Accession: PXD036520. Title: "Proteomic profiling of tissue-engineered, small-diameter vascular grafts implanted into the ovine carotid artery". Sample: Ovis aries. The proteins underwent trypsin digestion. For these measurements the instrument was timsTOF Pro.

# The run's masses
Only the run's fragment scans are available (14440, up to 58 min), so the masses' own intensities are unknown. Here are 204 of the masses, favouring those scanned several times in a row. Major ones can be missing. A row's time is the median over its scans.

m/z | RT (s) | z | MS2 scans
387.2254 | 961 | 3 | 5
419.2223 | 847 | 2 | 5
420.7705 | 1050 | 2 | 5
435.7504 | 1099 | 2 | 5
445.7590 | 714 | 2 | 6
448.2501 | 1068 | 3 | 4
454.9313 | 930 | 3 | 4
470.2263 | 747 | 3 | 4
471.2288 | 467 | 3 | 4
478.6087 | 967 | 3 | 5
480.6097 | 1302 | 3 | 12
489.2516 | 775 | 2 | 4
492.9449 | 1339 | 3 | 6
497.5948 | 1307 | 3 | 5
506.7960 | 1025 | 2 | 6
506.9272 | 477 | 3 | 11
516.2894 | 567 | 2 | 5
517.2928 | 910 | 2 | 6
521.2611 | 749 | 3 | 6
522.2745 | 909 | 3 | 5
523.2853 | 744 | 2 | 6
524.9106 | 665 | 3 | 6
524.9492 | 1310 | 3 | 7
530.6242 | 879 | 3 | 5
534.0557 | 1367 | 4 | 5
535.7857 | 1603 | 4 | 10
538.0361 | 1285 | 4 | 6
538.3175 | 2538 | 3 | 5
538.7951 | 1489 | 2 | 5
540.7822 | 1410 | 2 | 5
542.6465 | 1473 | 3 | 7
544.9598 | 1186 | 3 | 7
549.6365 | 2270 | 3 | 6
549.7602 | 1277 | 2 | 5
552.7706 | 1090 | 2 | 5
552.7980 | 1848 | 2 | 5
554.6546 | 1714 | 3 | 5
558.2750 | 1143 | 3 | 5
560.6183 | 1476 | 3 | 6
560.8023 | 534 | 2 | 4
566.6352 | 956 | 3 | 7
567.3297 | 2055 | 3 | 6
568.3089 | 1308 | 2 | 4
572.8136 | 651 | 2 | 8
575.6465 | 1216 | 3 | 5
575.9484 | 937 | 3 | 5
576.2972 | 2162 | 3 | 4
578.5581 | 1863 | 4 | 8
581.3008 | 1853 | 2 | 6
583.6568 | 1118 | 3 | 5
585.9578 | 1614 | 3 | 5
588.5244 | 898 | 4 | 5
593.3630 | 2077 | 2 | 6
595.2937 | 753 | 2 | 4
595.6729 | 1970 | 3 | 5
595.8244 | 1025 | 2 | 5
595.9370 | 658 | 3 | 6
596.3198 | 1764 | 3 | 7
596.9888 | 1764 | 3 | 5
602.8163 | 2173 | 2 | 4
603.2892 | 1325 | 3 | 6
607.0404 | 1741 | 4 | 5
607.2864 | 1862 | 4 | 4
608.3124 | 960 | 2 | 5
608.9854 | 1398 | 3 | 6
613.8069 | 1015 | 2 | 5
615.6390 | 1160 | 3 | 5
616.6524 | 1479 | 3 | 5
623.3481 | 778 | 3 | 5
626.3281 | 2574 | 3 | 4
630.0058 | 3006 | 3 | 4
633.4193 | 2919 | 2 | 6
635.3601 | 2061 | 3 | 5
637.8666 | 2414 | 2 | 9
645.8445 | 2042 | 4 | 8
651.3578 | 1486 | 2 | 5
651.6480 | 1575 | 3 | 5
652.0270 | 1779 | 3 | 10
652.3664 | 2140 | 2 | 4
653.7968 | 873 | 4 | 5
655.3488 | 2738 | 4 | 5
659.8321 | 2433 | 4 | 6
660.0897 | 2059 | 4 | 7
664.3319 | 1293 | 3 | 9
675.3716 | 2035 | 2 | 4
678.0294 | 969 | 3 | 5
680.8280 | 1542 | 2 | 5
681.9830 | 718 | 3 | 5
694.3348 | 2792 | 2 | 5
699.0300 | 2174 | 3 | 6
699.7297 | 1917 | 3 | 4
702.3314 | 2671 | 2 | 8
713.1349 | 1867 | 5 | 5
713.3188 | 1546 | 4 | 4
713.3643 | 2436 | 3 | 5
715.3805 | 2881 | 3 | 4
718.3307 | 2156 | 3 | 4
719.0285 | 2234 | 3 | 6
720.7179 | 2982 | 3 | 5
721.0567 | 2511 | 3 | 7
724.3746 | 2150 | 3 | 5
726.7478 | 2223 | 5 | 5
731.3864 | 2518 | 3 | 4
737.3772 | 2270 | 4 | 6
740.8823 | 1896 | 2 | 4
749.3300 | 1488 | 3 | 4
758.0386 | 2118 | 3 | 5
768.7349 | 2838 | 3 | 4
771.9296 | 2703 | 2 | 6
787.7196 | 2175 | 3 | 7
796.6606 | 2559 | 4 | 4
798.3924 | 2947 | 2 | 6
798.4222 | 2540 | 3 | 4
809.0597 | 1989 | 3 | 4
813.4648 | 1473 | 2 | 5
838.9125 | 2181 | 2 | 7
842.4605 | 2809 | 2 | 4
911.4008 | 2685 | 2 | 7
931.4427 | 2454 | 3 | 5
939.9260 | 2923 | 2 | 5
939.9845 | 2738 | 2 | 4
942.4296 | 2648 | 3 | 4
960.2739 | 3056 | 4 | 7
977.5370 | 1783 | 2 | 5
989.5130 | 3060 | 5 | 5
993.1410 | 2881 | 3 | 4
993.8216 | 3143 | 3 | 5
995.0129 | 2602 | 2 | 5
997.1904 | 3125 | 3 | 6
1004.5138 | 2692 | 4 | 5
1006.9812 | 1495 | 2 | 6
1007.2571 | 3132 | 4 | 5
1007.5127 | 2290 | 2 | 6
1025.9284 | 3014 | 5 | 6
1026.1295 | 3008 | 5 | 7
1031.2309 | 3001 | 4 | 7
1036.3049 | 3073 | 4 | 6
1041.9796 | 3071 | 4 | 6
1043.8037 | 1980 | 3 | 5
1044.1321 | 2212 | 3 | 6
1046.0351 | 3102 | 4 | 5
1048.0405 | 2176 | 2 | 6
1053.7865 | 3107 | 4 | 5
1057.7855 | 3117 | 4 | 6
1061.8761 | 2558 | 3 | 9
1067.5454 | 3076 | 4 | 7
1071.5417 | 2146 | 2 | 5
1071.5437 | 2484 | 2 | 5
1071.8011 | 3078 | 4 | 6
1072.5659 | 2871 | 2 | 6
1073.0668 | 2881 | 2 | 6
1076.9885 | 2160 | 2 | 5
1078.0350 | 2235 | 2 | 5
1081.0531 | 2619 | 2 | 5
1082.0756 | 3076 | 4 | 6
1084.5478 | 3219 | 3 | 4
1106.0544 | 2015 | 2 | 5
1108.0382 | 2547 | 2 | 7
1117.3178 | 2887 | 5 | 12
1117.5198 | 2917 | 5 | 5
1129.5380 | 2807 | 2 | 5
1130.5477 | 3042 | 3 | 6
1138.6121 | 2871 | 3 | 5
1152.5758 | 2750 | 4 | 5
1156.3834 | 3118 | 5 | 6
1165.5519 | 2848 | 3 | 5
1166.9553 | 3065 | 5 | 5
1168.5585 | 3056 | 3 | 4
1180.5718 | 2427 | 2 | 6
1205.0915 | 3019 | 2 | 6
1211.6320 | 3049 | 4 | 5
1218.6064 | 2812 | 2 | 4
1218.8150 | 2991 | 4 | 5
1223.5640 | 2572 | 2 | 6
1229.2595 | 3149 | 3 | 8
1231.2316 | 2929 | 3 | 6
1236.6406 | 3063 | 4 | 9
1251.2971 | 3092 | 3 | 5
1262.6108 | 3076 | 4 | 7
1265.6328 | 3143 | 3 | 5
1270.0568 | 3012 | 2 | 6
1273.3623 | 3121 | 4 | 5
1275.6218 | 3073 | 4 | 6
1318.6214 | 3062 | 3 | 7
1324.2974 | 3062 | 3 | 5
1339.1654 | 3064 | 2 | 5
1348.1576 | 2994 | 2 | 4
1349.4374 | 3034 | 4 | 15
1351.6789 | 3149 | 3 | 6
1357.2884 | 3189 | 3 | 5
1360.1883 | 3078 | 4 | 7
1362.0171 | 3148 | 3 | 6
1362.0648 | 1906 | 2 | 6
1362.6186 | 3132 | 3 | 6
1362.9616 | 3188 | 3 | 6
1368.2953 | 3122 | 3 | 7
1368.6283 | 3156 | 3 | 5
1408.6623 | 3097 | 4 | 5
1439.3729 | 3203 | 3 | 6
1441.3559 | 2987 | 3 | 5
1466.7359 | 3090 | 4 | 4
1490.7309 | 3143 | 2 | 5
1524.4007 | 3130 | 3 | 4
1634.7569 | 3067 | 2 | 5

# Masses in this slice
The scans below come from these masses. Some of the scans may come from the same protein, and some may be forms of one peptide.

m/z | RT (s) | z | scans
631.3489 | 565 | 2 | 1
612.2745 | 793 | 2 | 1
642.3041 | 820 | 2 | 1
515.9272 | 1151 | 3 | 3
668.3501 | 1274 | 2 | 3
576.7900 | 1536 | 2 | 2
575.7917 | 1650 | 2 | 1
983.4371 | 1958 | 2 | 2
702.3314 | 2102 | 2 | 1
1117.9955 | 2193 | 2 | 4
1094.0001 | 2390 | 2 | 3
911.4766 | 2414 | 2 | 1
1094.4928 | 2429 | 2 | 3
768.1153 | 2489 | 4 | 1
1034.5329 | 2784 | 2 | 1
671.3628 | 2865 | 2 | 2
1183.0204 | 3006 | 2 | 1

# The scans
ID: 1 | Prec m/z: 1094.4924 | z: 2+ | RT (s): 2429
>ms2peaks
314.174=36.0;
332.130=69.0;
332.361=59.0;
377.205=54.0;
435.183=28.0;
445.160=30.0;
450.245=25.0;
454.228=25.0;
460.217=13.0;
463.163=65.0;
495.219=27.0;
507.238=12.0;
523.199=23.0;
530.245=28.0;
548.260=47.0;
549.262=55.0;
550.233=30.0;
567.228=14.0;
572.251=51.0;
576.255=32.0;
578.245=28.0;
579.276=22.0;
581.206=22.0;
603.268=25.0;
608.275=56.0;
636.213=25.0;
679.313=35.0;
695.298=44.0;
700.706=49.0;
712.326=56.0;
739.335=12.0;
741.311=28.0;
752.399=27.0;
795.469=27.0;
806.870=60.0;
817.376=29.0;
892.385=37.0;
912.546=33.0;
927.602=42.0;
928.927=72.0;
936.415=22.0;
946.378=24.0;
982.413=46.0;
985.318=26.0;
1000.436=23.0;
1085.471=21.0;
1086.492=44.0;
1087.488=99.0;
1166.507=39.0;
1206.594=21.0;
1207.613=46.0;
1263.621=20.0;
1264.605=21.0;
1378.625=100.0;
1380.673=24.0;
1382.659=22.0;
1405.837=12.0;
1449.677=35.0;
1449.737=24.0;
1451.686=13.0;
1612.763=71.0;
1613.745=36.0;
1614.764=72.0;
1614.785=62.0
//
Assigned peaks:
314.17,internal AEI
332.13,internal MAE
377.21,y3
445.16,b4-H2O
463.16,b4
548.26,a5
576.26,b5
579.28,y5
806.87,y15(2+)
892.39,y8-NH3
982.41,b9
1085.47,p-H2O(2+)
1206.59,y11
1263.62,y12
1378.63,y13
1449.68,y14
1612.76,y15
Proposed peptides:
* MMAEIYAN[+0.9840]GPISC[+57.0215]GIMATEK, strong

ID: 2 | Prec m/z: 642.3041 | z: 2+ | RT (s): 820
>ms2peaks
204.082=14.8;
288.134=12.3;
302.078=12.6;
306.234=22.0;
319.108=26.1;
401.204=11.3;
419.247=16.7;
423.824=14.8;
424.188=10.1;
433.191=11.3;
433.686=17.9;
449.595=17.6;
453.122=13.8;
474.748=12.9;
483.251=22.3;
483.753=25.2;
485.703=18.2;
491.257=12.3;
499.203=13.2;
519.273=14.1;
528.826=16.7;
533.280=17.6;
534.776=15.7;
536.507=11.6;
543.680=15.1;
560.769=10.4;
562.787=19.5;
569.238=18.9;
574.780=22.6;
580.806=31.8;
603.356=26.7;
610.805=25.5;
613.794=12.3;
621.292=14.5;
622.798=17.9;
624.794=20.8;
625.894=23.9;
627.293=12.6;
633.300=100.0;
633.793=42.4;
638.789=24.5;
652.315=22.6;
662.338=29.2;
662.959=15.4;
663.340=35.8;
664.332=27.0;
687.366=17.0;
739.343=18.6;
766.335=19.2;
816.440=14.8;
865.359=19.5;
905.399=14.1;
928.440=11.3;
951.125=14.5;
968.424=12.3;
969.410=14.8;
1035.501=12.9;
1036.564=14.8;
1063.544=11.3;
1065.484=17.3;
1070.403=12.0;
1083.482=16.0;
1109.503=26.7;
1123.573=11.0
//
Assigned peaks:
204.08,a2
319.11,b3
401.20,y6-NH3(2+)
419.25,y3
424.19,b7-H2O(2+)
433.19,b7(2+)
474.75,y7-NH3(2+)
483.25,y7(2+)
483.75,y7(2+) isotope
533.28,y4
633.30,p-H2O(2+)
633.79,p-NH3(2+)
662.34,y5
865.36,b7
1035.50,y8-NH3
1109.50,b9
1123.57,y9
Proposed peptides:
* C[+57.0215]ASFRENMLR, very strong

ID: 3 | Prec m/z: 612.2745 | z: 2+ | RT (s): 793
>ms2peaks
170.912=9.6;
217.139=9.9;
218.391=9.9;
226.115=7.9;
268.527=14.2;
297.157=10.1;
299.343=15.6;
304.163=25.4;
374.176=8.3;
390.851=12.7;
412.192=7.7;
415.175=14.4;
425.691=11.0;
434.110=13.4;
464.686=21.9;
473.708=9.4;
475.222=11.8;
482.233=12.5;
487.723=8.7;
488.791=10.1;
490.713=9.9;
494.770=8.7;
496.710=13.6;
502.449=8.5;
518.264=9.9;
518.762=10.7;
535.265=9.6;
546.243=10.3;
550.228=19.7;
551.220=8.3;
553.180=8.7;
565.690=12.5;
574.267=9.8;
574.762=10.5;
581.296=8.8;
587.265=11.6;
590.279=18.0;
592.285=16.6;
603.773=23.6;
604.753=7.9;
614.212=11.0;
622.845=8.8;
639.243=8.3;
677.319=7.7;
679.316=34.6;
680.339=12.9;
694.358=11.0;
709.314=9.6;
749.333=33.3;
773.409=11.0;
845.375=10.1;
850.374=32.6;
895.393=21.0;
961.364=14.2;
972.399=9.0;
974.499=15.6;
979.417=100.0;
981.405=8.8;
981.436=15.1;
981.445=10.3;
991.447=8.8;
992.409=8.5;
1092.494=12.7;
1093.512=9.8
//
Assigned peaks:
217.14,a2
304.16,y2
374.18,b3
425.69,y7(2+)
475.22,b4
550.23,y4
749.33,y6
850.37,y7
979.42,y8
1092.49,y9
Proposed peptides:
* MIETAQMDER, very strong

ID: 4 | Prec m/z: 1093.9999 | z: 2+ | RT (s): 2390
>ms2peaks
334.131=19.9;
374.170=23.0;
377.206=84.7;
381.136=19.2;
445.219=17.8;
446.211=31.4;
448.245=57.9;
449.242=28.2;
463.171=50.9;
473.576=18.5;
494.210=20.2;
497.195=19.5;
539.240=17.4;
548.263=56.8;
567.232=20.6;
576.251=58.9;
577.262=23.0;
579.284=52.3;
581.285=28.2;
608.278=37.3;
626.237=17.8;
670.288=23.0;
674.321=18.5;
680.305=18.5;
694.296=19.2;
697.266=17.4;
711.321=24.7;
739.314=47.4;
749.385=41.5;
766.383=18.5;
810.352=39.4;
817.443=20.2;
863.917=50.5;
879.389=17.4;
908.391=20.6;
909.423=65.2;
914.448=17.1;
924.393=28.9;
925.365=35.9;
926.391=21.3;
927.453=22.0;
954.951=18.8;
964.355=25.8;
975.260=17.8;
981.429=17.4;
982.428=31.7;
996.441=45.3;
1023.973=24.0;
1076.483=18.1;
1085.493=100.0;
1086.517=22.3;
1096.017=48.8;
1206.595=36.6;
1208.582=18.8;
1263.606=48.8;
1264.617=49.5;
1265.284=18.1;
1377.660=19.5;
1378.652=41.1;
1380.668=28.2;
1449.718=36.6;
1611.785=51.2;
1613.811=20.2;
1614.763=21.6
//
Against scan 1, this peptide measures about 0.99 Da lighter. The peaks in common include that scan's b4, b5, y3, y5, y11 and y12. Moved by the same mass: that scan's b9 to 981.43, y13 to 1377.66, y15 to 1611.79.
Assigned peaks:
334.13,b3
377.21,y3
448.25,y4
463.17,b4
548.26,a5
576.25,b5
579.28,y5
711.32,a6
739.31,b6
749.39,y7
810.35,b7
909.42,y8
924.39,b8
927.45,y17(2+)
981.43,b9
996.44,y9
1085.49,p-NH3(2+)
1206.60,y11
1263.61,y12
1264.62,y12 isotope
1377.66,y13
1611.79,y15
Proposed peptides:
* MMAEIYANGPISC[+57.0215]GIMATEK, very strong

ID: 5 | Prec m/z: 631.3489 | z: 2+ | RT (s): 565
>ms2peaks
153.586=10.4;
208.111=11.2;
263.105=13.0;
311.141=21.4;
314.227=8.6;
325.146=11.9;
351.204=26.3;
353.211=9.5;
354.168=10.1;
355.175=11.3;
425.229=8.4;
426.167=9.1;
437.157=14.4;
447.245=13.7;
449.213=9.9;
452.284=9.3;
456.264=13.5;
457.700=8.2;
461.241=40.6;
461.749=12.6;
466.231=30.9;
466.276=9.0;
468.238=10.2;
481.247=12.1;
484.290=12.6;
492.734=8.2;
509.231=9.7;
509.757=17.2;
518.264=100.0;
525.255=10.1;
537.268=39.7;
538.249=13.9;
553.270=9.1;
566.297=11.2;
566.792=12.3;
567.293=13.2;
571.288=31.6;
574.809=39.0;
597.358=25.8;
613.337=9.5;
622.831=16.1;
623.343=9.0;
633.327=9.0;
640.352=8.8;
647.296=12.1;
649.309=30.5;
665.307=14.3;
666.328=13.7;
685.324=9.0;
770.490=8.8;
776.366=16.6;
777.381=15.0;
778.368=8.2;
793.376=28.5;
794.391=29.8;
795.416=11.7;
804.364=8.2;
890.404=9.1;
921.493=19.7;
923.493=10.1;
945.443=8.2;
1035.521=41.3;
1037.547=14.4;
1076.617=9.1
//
Assigned peaks:
263.11,internal DF
351.20,y3
447.25,b8-H2O(2+)
452.28,b4-NH3
461.24,y8(2+)
466.23,y4
484.29,internal LNKQ
509.76,y9-NH3(2+)
518.26,y9(2+)
537.27,y5
566.30,y10-NH3(2+)
574.81,y10(2+)
622.83,p-NH3(2+)
776.37,y7-NH3
793.38,y7
921.49,y8
1035.52,y9
Proposed peptides:
* ILNKQQADFGK, very strong

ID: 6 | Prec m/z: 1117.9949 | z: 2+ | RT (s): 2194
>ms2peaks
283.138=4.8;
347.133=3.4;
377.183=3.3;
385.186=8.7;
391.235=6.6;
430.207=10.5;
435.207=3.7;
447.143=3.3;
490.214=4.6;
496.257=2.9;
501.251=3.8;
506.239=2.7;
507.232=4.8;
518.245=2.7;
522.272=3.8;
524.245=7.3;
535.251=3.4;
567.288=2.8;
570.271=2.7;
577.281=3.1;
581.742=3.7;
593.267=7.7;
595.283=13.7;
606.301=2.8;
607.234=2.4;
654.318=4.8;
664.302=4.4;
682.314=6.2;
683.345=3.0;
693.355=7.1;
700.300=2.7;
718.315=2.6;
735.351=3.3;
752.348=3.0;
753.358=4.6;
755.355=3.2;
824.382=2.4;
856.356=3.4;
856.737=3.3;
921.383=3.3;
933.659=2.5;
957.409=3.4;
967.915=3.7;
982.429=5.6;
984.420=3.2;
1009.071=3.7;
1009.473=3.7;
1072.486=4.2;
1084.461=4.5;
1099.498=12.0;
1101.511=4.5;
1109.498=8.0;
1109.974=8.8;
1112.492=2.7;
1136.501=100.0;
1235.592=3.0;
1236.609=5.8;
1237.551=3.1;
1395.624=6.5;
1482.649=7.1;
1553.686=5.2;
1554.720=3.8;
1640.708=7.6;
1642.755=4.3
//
Assigned peaks:
283.14,b4-H2O
377.18,internal AASF
391.24,y3
430.21,b5-H2O
577.28,b6-H2O
595.28,b6
664.30,b7-H2O
682.31,b7
693.36,y6
735.35,b8-H2O
753.36,b8
967.92,y17(2+)
1099.50,b11
1109.50,p-NH3(2+)
1136.50,y10
1235.59,y11
1395.62,y12
1482.65,y13
1553.69,y14
1640.71,y15
Proposed peptides:
* AAASFFSASC[+57.0215]VPC[+57.0215]ADQSSFPK, strong

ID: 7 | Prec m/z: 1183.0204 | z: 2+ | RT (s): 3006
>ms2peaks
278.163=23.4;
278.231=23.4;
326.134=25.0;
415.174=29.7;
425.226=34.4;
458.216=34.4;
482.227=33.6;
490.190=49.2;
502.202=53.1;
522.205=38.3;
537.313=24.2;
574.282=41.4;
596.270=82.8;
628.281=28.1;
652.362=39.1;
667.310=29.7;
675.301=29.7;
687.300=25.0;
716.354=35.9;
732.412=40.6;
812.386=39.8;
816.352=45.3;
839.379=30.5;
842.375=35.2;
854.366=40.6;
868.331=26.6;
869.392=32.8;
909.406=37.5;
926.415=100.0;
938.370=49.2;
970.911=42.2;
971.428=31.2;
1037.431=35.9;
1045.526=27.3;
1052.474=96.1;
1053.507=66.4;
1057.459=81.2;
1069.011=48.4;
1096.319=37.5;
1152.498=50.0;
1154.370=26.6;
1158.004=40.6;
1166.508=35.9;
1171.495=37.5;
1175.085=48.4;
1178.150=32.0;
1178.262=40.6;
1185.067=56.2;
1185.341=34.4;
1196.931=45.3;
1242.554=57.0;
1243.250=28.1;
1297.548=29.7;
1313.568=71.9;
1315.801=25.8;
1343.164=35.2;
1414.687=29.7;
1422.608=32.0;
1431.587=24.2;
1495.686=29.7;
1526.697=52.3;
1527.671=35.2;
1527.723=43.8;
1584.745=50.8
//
Assigned peaks:
415.17,internal GWNG
482.23,y5
596.27,y6
839.38,y8
926.42,b7
1052.47,y10
1057.46,b8
1171.50,b9
1313.57,b11
1422.61,y14-NH3
1526.70,b13
Proposed peptides:
* IYINFC[+57.0215]DMNAANVGWNGSTFA, strong

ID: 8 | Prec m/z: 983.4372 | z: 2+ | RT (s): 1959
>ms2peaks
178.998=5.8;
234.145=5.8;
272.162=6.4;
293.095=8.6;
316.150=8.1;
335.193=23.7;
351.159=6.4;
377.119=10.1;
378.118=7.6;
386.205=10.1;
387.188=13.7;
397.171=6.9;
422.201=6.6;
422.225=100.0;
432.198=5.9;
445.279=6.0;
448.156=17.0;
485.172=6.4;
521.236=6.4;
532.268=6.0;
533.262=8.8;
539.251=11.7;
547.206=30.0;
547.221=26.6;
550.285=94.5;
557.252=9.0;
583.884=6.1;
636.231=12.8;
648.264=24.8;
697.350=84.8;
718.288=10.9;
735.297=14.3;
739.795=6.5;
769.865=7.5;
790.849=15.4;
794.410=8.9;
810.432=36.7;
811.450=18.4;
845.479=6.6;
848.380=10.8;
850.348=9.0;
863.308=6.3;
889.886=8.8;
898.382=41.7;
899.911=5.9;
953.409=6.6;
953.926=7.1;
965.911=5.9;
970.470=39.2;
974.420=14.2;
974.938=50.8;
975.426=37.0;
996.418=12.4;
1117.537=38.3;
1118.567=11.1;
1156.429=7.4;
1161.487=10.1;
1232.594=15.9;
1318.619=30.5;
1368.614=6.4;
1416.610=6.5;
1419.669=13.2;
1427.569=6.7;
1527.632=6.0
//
Assigned peaks:
234.15,y2
272.16,b3
316.15,internal VTD
335.19,y3
387.19,b4
422.23,y4
532.27,y5-H2O
533.26,y5-NH3
547.22,b5
550.29,y5
648.26,b6
697.35,y6
735.30,b7
810.43,y7
889.89,y15-NH3(2+)
898.38,y15(2+)
970.47,y8
974.42,p-H2O(2+)
974.94,p-NH3(2+)
996.42,b9
1117.54,y9
1156.43,b10
1318.62,y11
1416.61,b12
1419.67,y12
1527.63,b13-NH3
Proposed peptides:
* AVTDC[+57.0215]TSNFC[+57.0215]LFQSTSK, very strong

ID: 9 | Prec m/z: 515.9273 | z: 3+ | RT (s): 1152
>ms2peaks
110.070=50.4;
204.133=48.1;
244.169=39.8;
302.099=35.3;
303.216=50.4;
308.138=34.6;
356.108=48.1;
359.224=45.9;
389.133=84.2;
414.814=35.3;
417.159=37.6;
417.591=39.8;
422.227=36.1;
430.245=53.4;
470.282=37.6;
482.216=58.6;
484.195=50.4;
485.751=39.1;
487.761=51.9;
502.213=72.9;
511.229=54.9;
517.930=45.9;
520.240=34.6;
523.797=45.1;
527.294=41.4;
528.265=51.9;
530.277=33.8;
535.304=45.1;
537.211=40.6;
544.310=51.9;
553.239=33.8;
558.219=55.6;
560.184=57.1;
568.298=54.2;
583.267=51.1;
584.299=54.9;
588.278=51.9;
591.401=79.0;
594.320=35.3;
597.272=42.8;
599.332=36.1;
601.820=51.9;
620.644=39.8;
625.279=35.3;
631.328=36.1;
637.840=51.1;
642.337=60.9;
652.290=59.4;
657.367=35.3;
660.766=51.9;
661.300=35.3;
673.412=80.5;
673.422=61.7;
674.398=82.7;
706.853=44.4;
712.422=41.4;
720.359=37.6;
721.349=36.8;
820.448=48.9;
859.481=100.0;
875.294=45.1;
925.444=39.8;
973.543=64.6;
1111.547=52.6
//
Assigned peaks:
204.13,y2
430.25,y7(2+)
673.41,y6
859.48,y7
Proposed peptides:
* ASDADLNWNNLKGK, weak

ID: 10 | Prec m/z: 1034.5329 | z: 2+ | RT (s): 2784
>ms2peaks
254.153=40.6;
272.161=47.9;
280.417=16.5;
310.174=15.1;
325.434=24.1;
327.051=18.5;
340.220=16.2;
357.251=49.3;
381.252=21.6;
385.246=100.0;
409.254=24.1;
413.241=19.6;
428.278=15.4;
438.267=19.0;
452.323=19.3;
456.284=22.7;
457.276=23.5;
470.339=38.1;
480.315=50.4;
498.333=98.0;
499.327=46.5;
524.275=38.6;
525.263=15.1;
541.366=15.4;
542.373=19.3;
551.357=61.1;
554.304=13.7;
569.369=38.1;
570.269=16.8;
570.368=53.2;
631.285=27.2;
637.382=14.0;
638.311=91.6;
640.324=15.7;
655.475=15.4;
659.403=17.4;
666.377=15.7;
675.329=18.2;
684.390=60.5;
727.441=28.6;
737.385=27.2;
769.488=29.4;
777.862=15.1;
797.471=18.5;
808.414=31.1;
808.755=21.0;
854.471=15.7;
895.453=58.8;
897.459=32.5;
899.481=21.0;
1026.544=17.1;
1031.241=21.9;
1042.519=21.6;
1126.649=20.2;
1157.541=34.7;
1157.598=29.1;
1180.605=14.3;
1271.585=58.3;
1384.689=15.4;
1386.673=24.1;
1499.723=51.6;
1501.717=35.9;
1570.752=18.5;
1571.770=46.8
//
Assigned peaks:
254.15,b3-H2O
272.16,b3
310.17,y2
357.25,a4
385.25,b4
413.24,internal LLAD
480.32,b5-H2O
498.33,b5
524.28,y4
551.36,b6-H2O
569.37,b6
570.27,y10-H2O(2+)
638.31,y5
666.38,b7-H2O
684.39,b7
737.39,y6
797.47,b8
808.41,y7
895.45,y8
1026.54,b10
1042.52,y9
1157.54,y10
1271.59,y11
1384.69,y12
1499.72,y13
1570.75,y14
Proposed peptides:
* ATVLLADINDFSAVNDVYK, very strong

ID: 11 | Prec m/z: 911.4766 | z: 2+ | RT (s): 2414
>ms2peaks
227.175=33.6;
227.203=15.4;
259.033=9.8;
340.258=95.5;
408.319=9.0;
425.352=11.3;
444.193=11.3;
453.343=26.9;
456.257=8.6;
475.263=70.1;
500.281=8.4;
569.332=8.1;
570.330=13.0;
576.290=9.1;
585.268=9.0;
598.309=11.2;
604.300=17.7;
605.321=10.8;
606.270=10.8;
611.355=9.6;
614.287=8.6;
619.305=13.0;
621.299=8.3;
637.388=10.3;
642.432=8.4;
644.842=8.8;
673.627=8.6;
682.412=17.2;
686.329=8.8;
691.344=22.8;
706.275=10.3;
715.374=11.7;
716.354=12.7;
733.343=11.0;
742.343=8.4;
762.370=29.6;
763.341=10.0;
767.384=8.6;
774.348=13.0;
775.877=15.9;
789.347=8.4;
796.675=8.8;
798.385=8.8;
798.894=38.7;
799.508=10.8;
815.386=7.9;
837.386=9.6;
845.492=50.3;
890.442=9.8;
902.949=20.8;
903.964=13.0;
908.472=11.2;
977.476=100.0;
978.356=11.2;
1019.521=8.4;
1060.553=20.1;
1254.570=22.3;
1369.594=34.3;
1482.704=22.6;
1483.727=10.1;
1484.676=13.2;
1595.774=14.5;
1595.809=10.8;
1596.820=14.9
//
Assigned peaks:
227.18,b2
340.26,b3
453.34,b4
475.26,y4
604.30,y5
682.41,b6
691.34,y6
733.34,y13-NH3(2+)
762.37,y7
798.39,y14(2+)
845.49,b7
890.44,y8
902.95,p-NH3(2+)
977.48,y9
1060.55,b9
1254.57,y11
1369.59,y12
1482.70,y13
1595.77,y14
Proposed peptides:
* LIILDNYSQASEWAAK, very strong

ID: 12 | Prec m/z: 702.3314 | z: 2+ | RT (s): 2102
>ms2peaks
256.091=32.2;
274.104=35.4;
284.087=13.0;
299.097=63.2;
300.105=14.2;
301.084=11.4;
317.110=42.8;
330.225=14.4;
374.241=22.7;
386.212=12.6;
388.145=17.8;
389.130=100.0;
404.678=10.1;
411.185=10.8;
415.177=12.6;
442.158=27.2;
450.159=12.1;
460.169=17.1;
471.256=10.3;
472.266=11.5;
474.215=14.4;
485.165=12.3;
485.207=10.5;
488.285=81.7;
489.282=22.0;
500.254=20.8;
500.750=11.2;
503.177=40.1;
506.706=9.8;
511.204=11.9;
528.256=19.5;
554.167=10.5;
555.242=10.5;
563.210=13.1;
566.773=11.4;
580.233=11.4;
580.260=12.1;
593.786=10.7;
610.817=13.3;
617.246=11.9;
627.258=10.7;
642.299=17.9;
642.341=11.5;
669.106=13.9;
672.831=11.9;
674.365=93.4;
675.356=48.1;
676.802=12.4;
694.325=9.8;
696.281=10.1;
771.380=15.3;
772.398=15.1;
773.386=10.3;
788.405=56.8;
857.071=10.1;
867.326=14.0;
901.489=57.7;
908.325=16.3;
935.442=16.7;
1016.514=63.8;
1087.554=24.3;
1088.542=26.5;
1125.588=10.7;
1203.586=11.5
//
Assigned peaks:
256.09,internal SDA-H2O
274.10,internal SDA
299.10,b3-H2O
317.11,b3
374.24,y3
388.15,b4
389.13,internal SDAD
471.26,y4-NH3
485.17,b5-H2O
488.29,y4
500.25,y8-NH3(2+)
503.18,b5
528.26,internal LNWN
674.37,y5
771.38,y6-NH3
788.41,y6
901.49,y7
1016.51,y8
1087.55,y9
Proposed peptides:
* [+43.0058]-ASDADLNWNNLK, strong

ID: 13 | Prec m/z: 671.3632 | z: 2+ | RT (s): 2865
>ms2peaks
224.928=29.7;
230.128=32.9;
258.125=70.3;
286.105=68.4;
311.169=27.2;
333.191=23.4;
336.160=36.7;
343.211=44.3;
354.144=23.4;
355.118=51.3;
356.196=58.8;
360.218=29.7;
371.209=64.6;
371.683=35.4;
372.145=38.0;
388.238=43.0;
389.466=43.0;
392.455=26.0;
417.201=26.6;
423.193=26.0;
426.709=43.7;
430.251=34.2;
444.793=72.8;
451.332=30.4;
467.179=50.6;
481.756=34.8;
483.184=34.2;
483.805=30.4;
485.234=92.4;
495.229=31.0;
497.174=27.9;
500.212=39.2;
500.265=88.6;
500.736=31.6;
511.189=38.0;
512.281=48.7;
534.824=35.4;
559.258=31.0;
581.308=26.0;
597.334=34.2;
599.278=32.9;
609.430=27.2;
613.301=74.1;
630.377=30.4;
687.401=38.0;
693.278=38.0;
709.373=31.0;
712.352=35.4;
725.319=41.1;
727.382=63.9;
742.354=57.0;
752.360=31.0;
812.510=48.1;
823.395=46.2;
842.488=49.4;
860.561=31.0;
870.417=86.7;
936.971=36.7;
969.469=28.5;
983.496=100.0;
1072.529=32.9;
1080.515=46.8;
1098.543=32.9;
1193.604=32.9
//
Assigned peaks:
230.13,a2
258.13,b2
343.21,a3
356.20,internal LQN
371.21,b3
485.23,internal LQNE
500.21,internal QNEQ
725.32,b6-NH3
742.35,b6
870.42,b7
983.50,b8
1080.52,b9-NH3
1193.60,b10-NH3
Proposed peptides:
* AWLQNEQLNLL, very strong

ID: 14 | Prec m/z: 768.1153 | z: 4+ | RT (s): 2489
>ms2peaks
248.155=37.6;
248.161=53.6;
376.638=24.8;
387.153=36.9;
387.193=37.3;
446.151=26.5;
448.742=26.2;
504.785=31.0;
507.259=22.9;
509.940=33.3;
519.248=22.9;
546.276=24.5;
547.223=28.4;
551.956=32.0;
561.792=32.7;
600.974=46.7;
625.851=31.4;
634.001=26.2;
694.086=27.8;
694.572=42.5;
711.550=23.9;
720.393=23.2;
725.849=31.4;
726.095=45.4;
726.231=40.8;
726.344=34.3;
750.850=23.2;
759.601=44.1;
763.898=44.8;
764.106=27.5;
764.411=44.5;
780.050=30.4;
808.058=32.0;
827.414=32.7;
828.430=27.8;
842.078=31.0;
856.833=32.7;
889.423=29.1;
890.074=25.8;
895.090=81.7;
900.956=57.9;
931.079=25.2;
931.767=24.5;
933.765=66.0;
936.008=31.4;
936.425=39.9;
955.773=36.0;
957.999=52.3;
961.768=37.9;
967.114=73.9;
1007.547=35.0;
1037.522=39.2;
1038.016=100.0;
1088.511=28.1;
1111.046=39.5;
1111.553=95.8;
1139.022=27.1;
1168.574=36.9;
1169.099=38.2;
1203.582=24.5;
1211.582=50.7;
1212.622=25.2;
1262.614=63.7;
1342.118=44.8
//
Assigned peaks:
248.16,y2
387.19,b4
547.22,b5
551.96,y14(3+)
561.79,y9(2+)
600.97,y15(3+)
625.85,y10(2+)
808.06,y20(3+)
827.41,y14(2+)
895.09,y22(3+)
900.96,y15(2+)
967.11,y24(3+)
1007.55,y8
1037.52,y17(2+)
1111.05,y18(2+)
1111.55,y18(2+) isotope
1211.58,y20(2+)
1342.12,y22(2+)
Proposed peptides:
* AVTDC[+57.0215]TSNFC[+57.0215]LFQSTSKDLLFRDDTK, strong

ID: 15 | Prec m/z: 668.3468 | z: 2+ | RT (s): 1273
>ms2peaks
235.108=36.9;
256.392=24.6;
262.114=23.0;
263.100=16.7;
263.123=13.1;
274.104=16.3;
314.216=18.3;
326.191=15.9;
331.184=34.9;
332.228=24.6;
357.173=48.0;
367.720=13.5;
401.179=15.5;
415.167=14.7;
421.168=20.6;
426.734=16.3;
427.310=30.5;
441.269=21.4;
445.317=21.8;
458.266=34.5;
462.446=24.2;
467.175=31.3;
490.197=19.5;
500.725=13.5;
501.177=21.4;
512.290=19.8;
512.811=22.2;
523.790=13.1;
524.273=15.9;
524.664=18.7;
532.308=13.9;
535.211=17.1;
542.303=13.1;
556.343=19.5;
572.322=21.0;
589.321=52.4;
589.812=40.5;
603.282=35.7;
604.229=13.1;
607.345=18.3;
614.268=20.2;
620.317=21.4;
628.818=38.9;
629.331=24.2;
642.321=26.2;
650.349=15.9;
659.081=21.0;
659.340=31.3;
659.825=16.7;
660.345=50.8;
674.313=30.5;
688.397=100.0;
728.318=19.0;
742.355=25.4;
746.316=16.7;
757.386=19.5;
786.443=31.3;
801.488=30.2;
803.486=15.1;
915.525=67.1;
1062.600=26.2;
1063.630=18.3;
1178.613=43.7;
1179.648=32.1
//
Assigned peaks:
274.10,b3
314.22,y3-H2O
332.23,y3
421.17,b4
445.32,y4
458.27,y8(2+)
535.21,b5
556.34,y5-H2O
589.32,y10(2+)
659.34,p-H2O(2+)
659.83,p-NH3(2+)
688.40,y6
801.49,y7
915.53,y8
1062.60,y9
Proposed peptides:
* GTDFNLNELKGK, very strong

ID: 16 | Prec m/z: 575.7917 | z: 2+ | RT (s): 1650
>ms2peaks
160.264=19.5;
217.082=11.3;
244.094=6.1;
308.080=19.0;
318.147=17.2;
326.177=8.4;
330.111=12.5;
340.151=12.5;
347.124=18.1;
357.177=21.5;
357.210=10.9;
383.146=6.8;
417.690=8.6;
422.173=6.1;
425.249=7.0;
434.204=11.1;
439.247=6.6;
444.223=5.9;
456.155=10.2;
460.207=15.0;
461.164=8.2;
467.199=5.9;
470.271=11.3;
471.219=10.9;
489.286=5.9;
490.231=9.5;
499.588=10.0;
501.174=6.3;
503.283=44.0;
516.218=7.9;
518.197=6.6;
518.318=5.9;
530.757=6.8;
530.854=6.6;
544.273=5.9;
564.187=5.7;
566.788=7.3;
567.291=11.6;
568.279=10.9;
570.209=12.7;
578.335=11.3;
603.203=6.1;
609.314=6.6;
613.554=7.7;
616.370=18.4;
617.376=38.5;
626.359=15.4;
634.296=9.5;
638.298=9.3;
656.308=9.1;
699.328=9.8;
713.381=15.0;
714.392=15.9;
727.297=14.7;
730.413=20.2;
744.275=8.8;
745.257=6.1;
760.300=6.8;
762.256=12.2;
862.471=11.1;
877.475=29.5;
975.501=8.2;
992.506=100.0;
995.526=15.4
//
Against scan 15, this peptide measures about 185.11 Da lighter. Moved by the same mass: scan 15's y6 to 503.28 (y4 here), y7 to 616.37 (y5 here), y8 to 730.41 (y6 here), y9 to 877.48 (y7 here).
Assigned peaks:
357.18,internal LNE
439.25,y7(2+)
471.22,internal NLNE
490.23,internal DFNL
503.28,y4
518.20,b5-NH3
566.79,p-H2O(2+)
616.37,y5
713.38,y6-NH3
730.41,y6
877.48,y7
992.51,y8
Proposed peptides:
* GTDFNLNELK, very strong

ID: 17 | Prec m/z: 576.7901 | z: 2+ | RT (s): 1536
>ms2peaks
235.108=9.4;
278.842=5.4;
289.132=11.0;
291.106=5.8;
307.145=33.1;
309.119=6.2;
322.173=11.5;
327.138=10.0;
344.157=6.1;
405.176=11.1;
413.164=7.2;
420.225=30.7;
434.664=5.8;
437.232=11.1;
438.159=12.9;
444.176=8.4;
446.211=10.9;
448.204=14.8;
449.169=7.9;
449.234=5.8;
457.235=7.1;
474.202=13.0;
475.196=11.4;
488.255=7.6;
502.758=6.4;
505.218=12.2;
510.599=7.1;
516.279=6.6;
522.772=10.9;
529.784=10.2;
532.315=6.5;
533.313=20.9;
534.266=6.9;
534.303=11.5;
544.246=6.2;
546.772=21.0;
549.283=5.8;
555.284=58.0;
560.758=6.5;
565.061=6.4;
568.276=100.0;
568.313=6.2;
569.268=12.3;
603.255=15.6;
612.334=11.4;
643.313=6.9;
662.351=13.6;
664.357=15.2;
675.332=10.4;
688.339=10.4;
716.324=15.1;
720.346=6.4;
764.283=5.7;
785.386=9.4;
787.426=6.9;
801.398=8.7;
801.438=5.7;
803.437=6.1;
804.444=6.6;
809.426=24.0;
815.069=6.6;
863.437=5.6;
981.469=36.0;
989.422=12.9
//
Assigned peaks:
289.13,y2-H2O
307.15,y2
344.16,b3
420.23,y3
449.17,internal GDFE
474.20,b4-NH3
516.28,y4-NH3
533.31,y4
568.28,p-NH3(2+)
662.35,y5
716.32,b6-NH3
809.43,y6
981.47,y8
989.42,b8-NH3
Proposed peptides:
* K[+43.0058]GDFELLC[+57.0215]K, weak
* [+43.0058]-KGDFELLC[+57.0215]K, very weak

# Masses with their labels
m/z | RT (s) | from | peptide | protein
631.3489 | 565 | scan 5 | ILNKQQADFGK | Signal recognition particle receptor subunit beta (A0A836AQP3)
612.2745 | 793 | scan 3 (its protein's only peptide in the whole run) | MIETAQMDER | RAB21 (rests on one peptide)
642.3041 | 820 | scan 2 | C[+57.0215]ASFRENMLR | Signal recognition particle receptor subunit beta (A0A836AQP3)
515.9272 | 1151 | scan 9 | ASDADLNWNNLKGK (uncertain) | Signal recognition particle receptor subunit beta (A0A836AQP3), if the peptide is right
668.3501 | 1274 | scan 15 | GTDFNLNELKGK | Signal recognition particle receptor subunit beta (A0A836AQP3)
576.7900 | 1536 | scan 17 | K[+43.0058]GDFELLC[+57.0215]K (site uncertain) | Signal recognition particle receptor subunit beta (A0A836AQP3)
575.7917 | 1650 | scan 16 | GTDFNLNELK | Signal recognition particle receptor subunit beta (A0A836AQP3)
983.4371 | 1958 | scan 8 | AVTDC[+57.0215]TSNFC[+57.0215]LFQSTSK | Signal recognition particle receptor subunit beta (A0A836AQP3)
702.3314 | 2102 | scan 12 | [+43.0058]-ASDADLNWNNLK | Signal recognition particle receptor subunit beta (A0A836AQP3)
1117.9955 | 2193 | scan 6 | AAASFFSASC[+57.0215]VPC[+57.0215]ADQSSFPK | Signal recognition particle receptor subunit beta (A0A836AQP3)
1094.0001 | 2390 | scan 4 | MMAEIYANGPISC[+57.0215]GIMATEK | CTSZ
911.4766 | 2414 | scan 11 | LIILDNYSQASEWAAK | Glucosamine-6-phosphate isomerase (A0A836AD51)
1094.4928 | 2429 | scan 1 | MMAEIYAN[+0.9840]GPISC[+57.0215]GIMATEK | CTSZ
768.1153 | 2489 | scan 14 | AVTDC[+57.0215]TSNFC[+57.0215]LFQSTSKDLLFRDDTK | Signal recognition particle receptor subunit beta (A0A836AQP3)
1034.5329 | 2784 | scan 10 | ATVLLADINDFSAVNDVYK | RIDA
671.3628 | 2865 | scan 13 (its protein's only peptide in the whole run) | AWLQNEQLNLL | Endoplasmic reticulum aminopeptidase 1 (A0A6P3TSR9) (rests on one peptide)
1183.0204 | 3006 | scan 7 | IYINFC[+57.0215]DMNAANVGWNGSTFA | MIF

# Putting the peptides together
- Scans 2, 5, 6, 8, 12, 14, 15, 16 and 17: 9 peptides of Signal recognition particle receptor subunit beta (JEQ12_001804, A0A836AQP3). These scans cover residues 716-725, 800-811, 845-865, 1135-1146, 1260-1268 and 1304-1340 of its 1662 residues. Scan 9 may belong here too.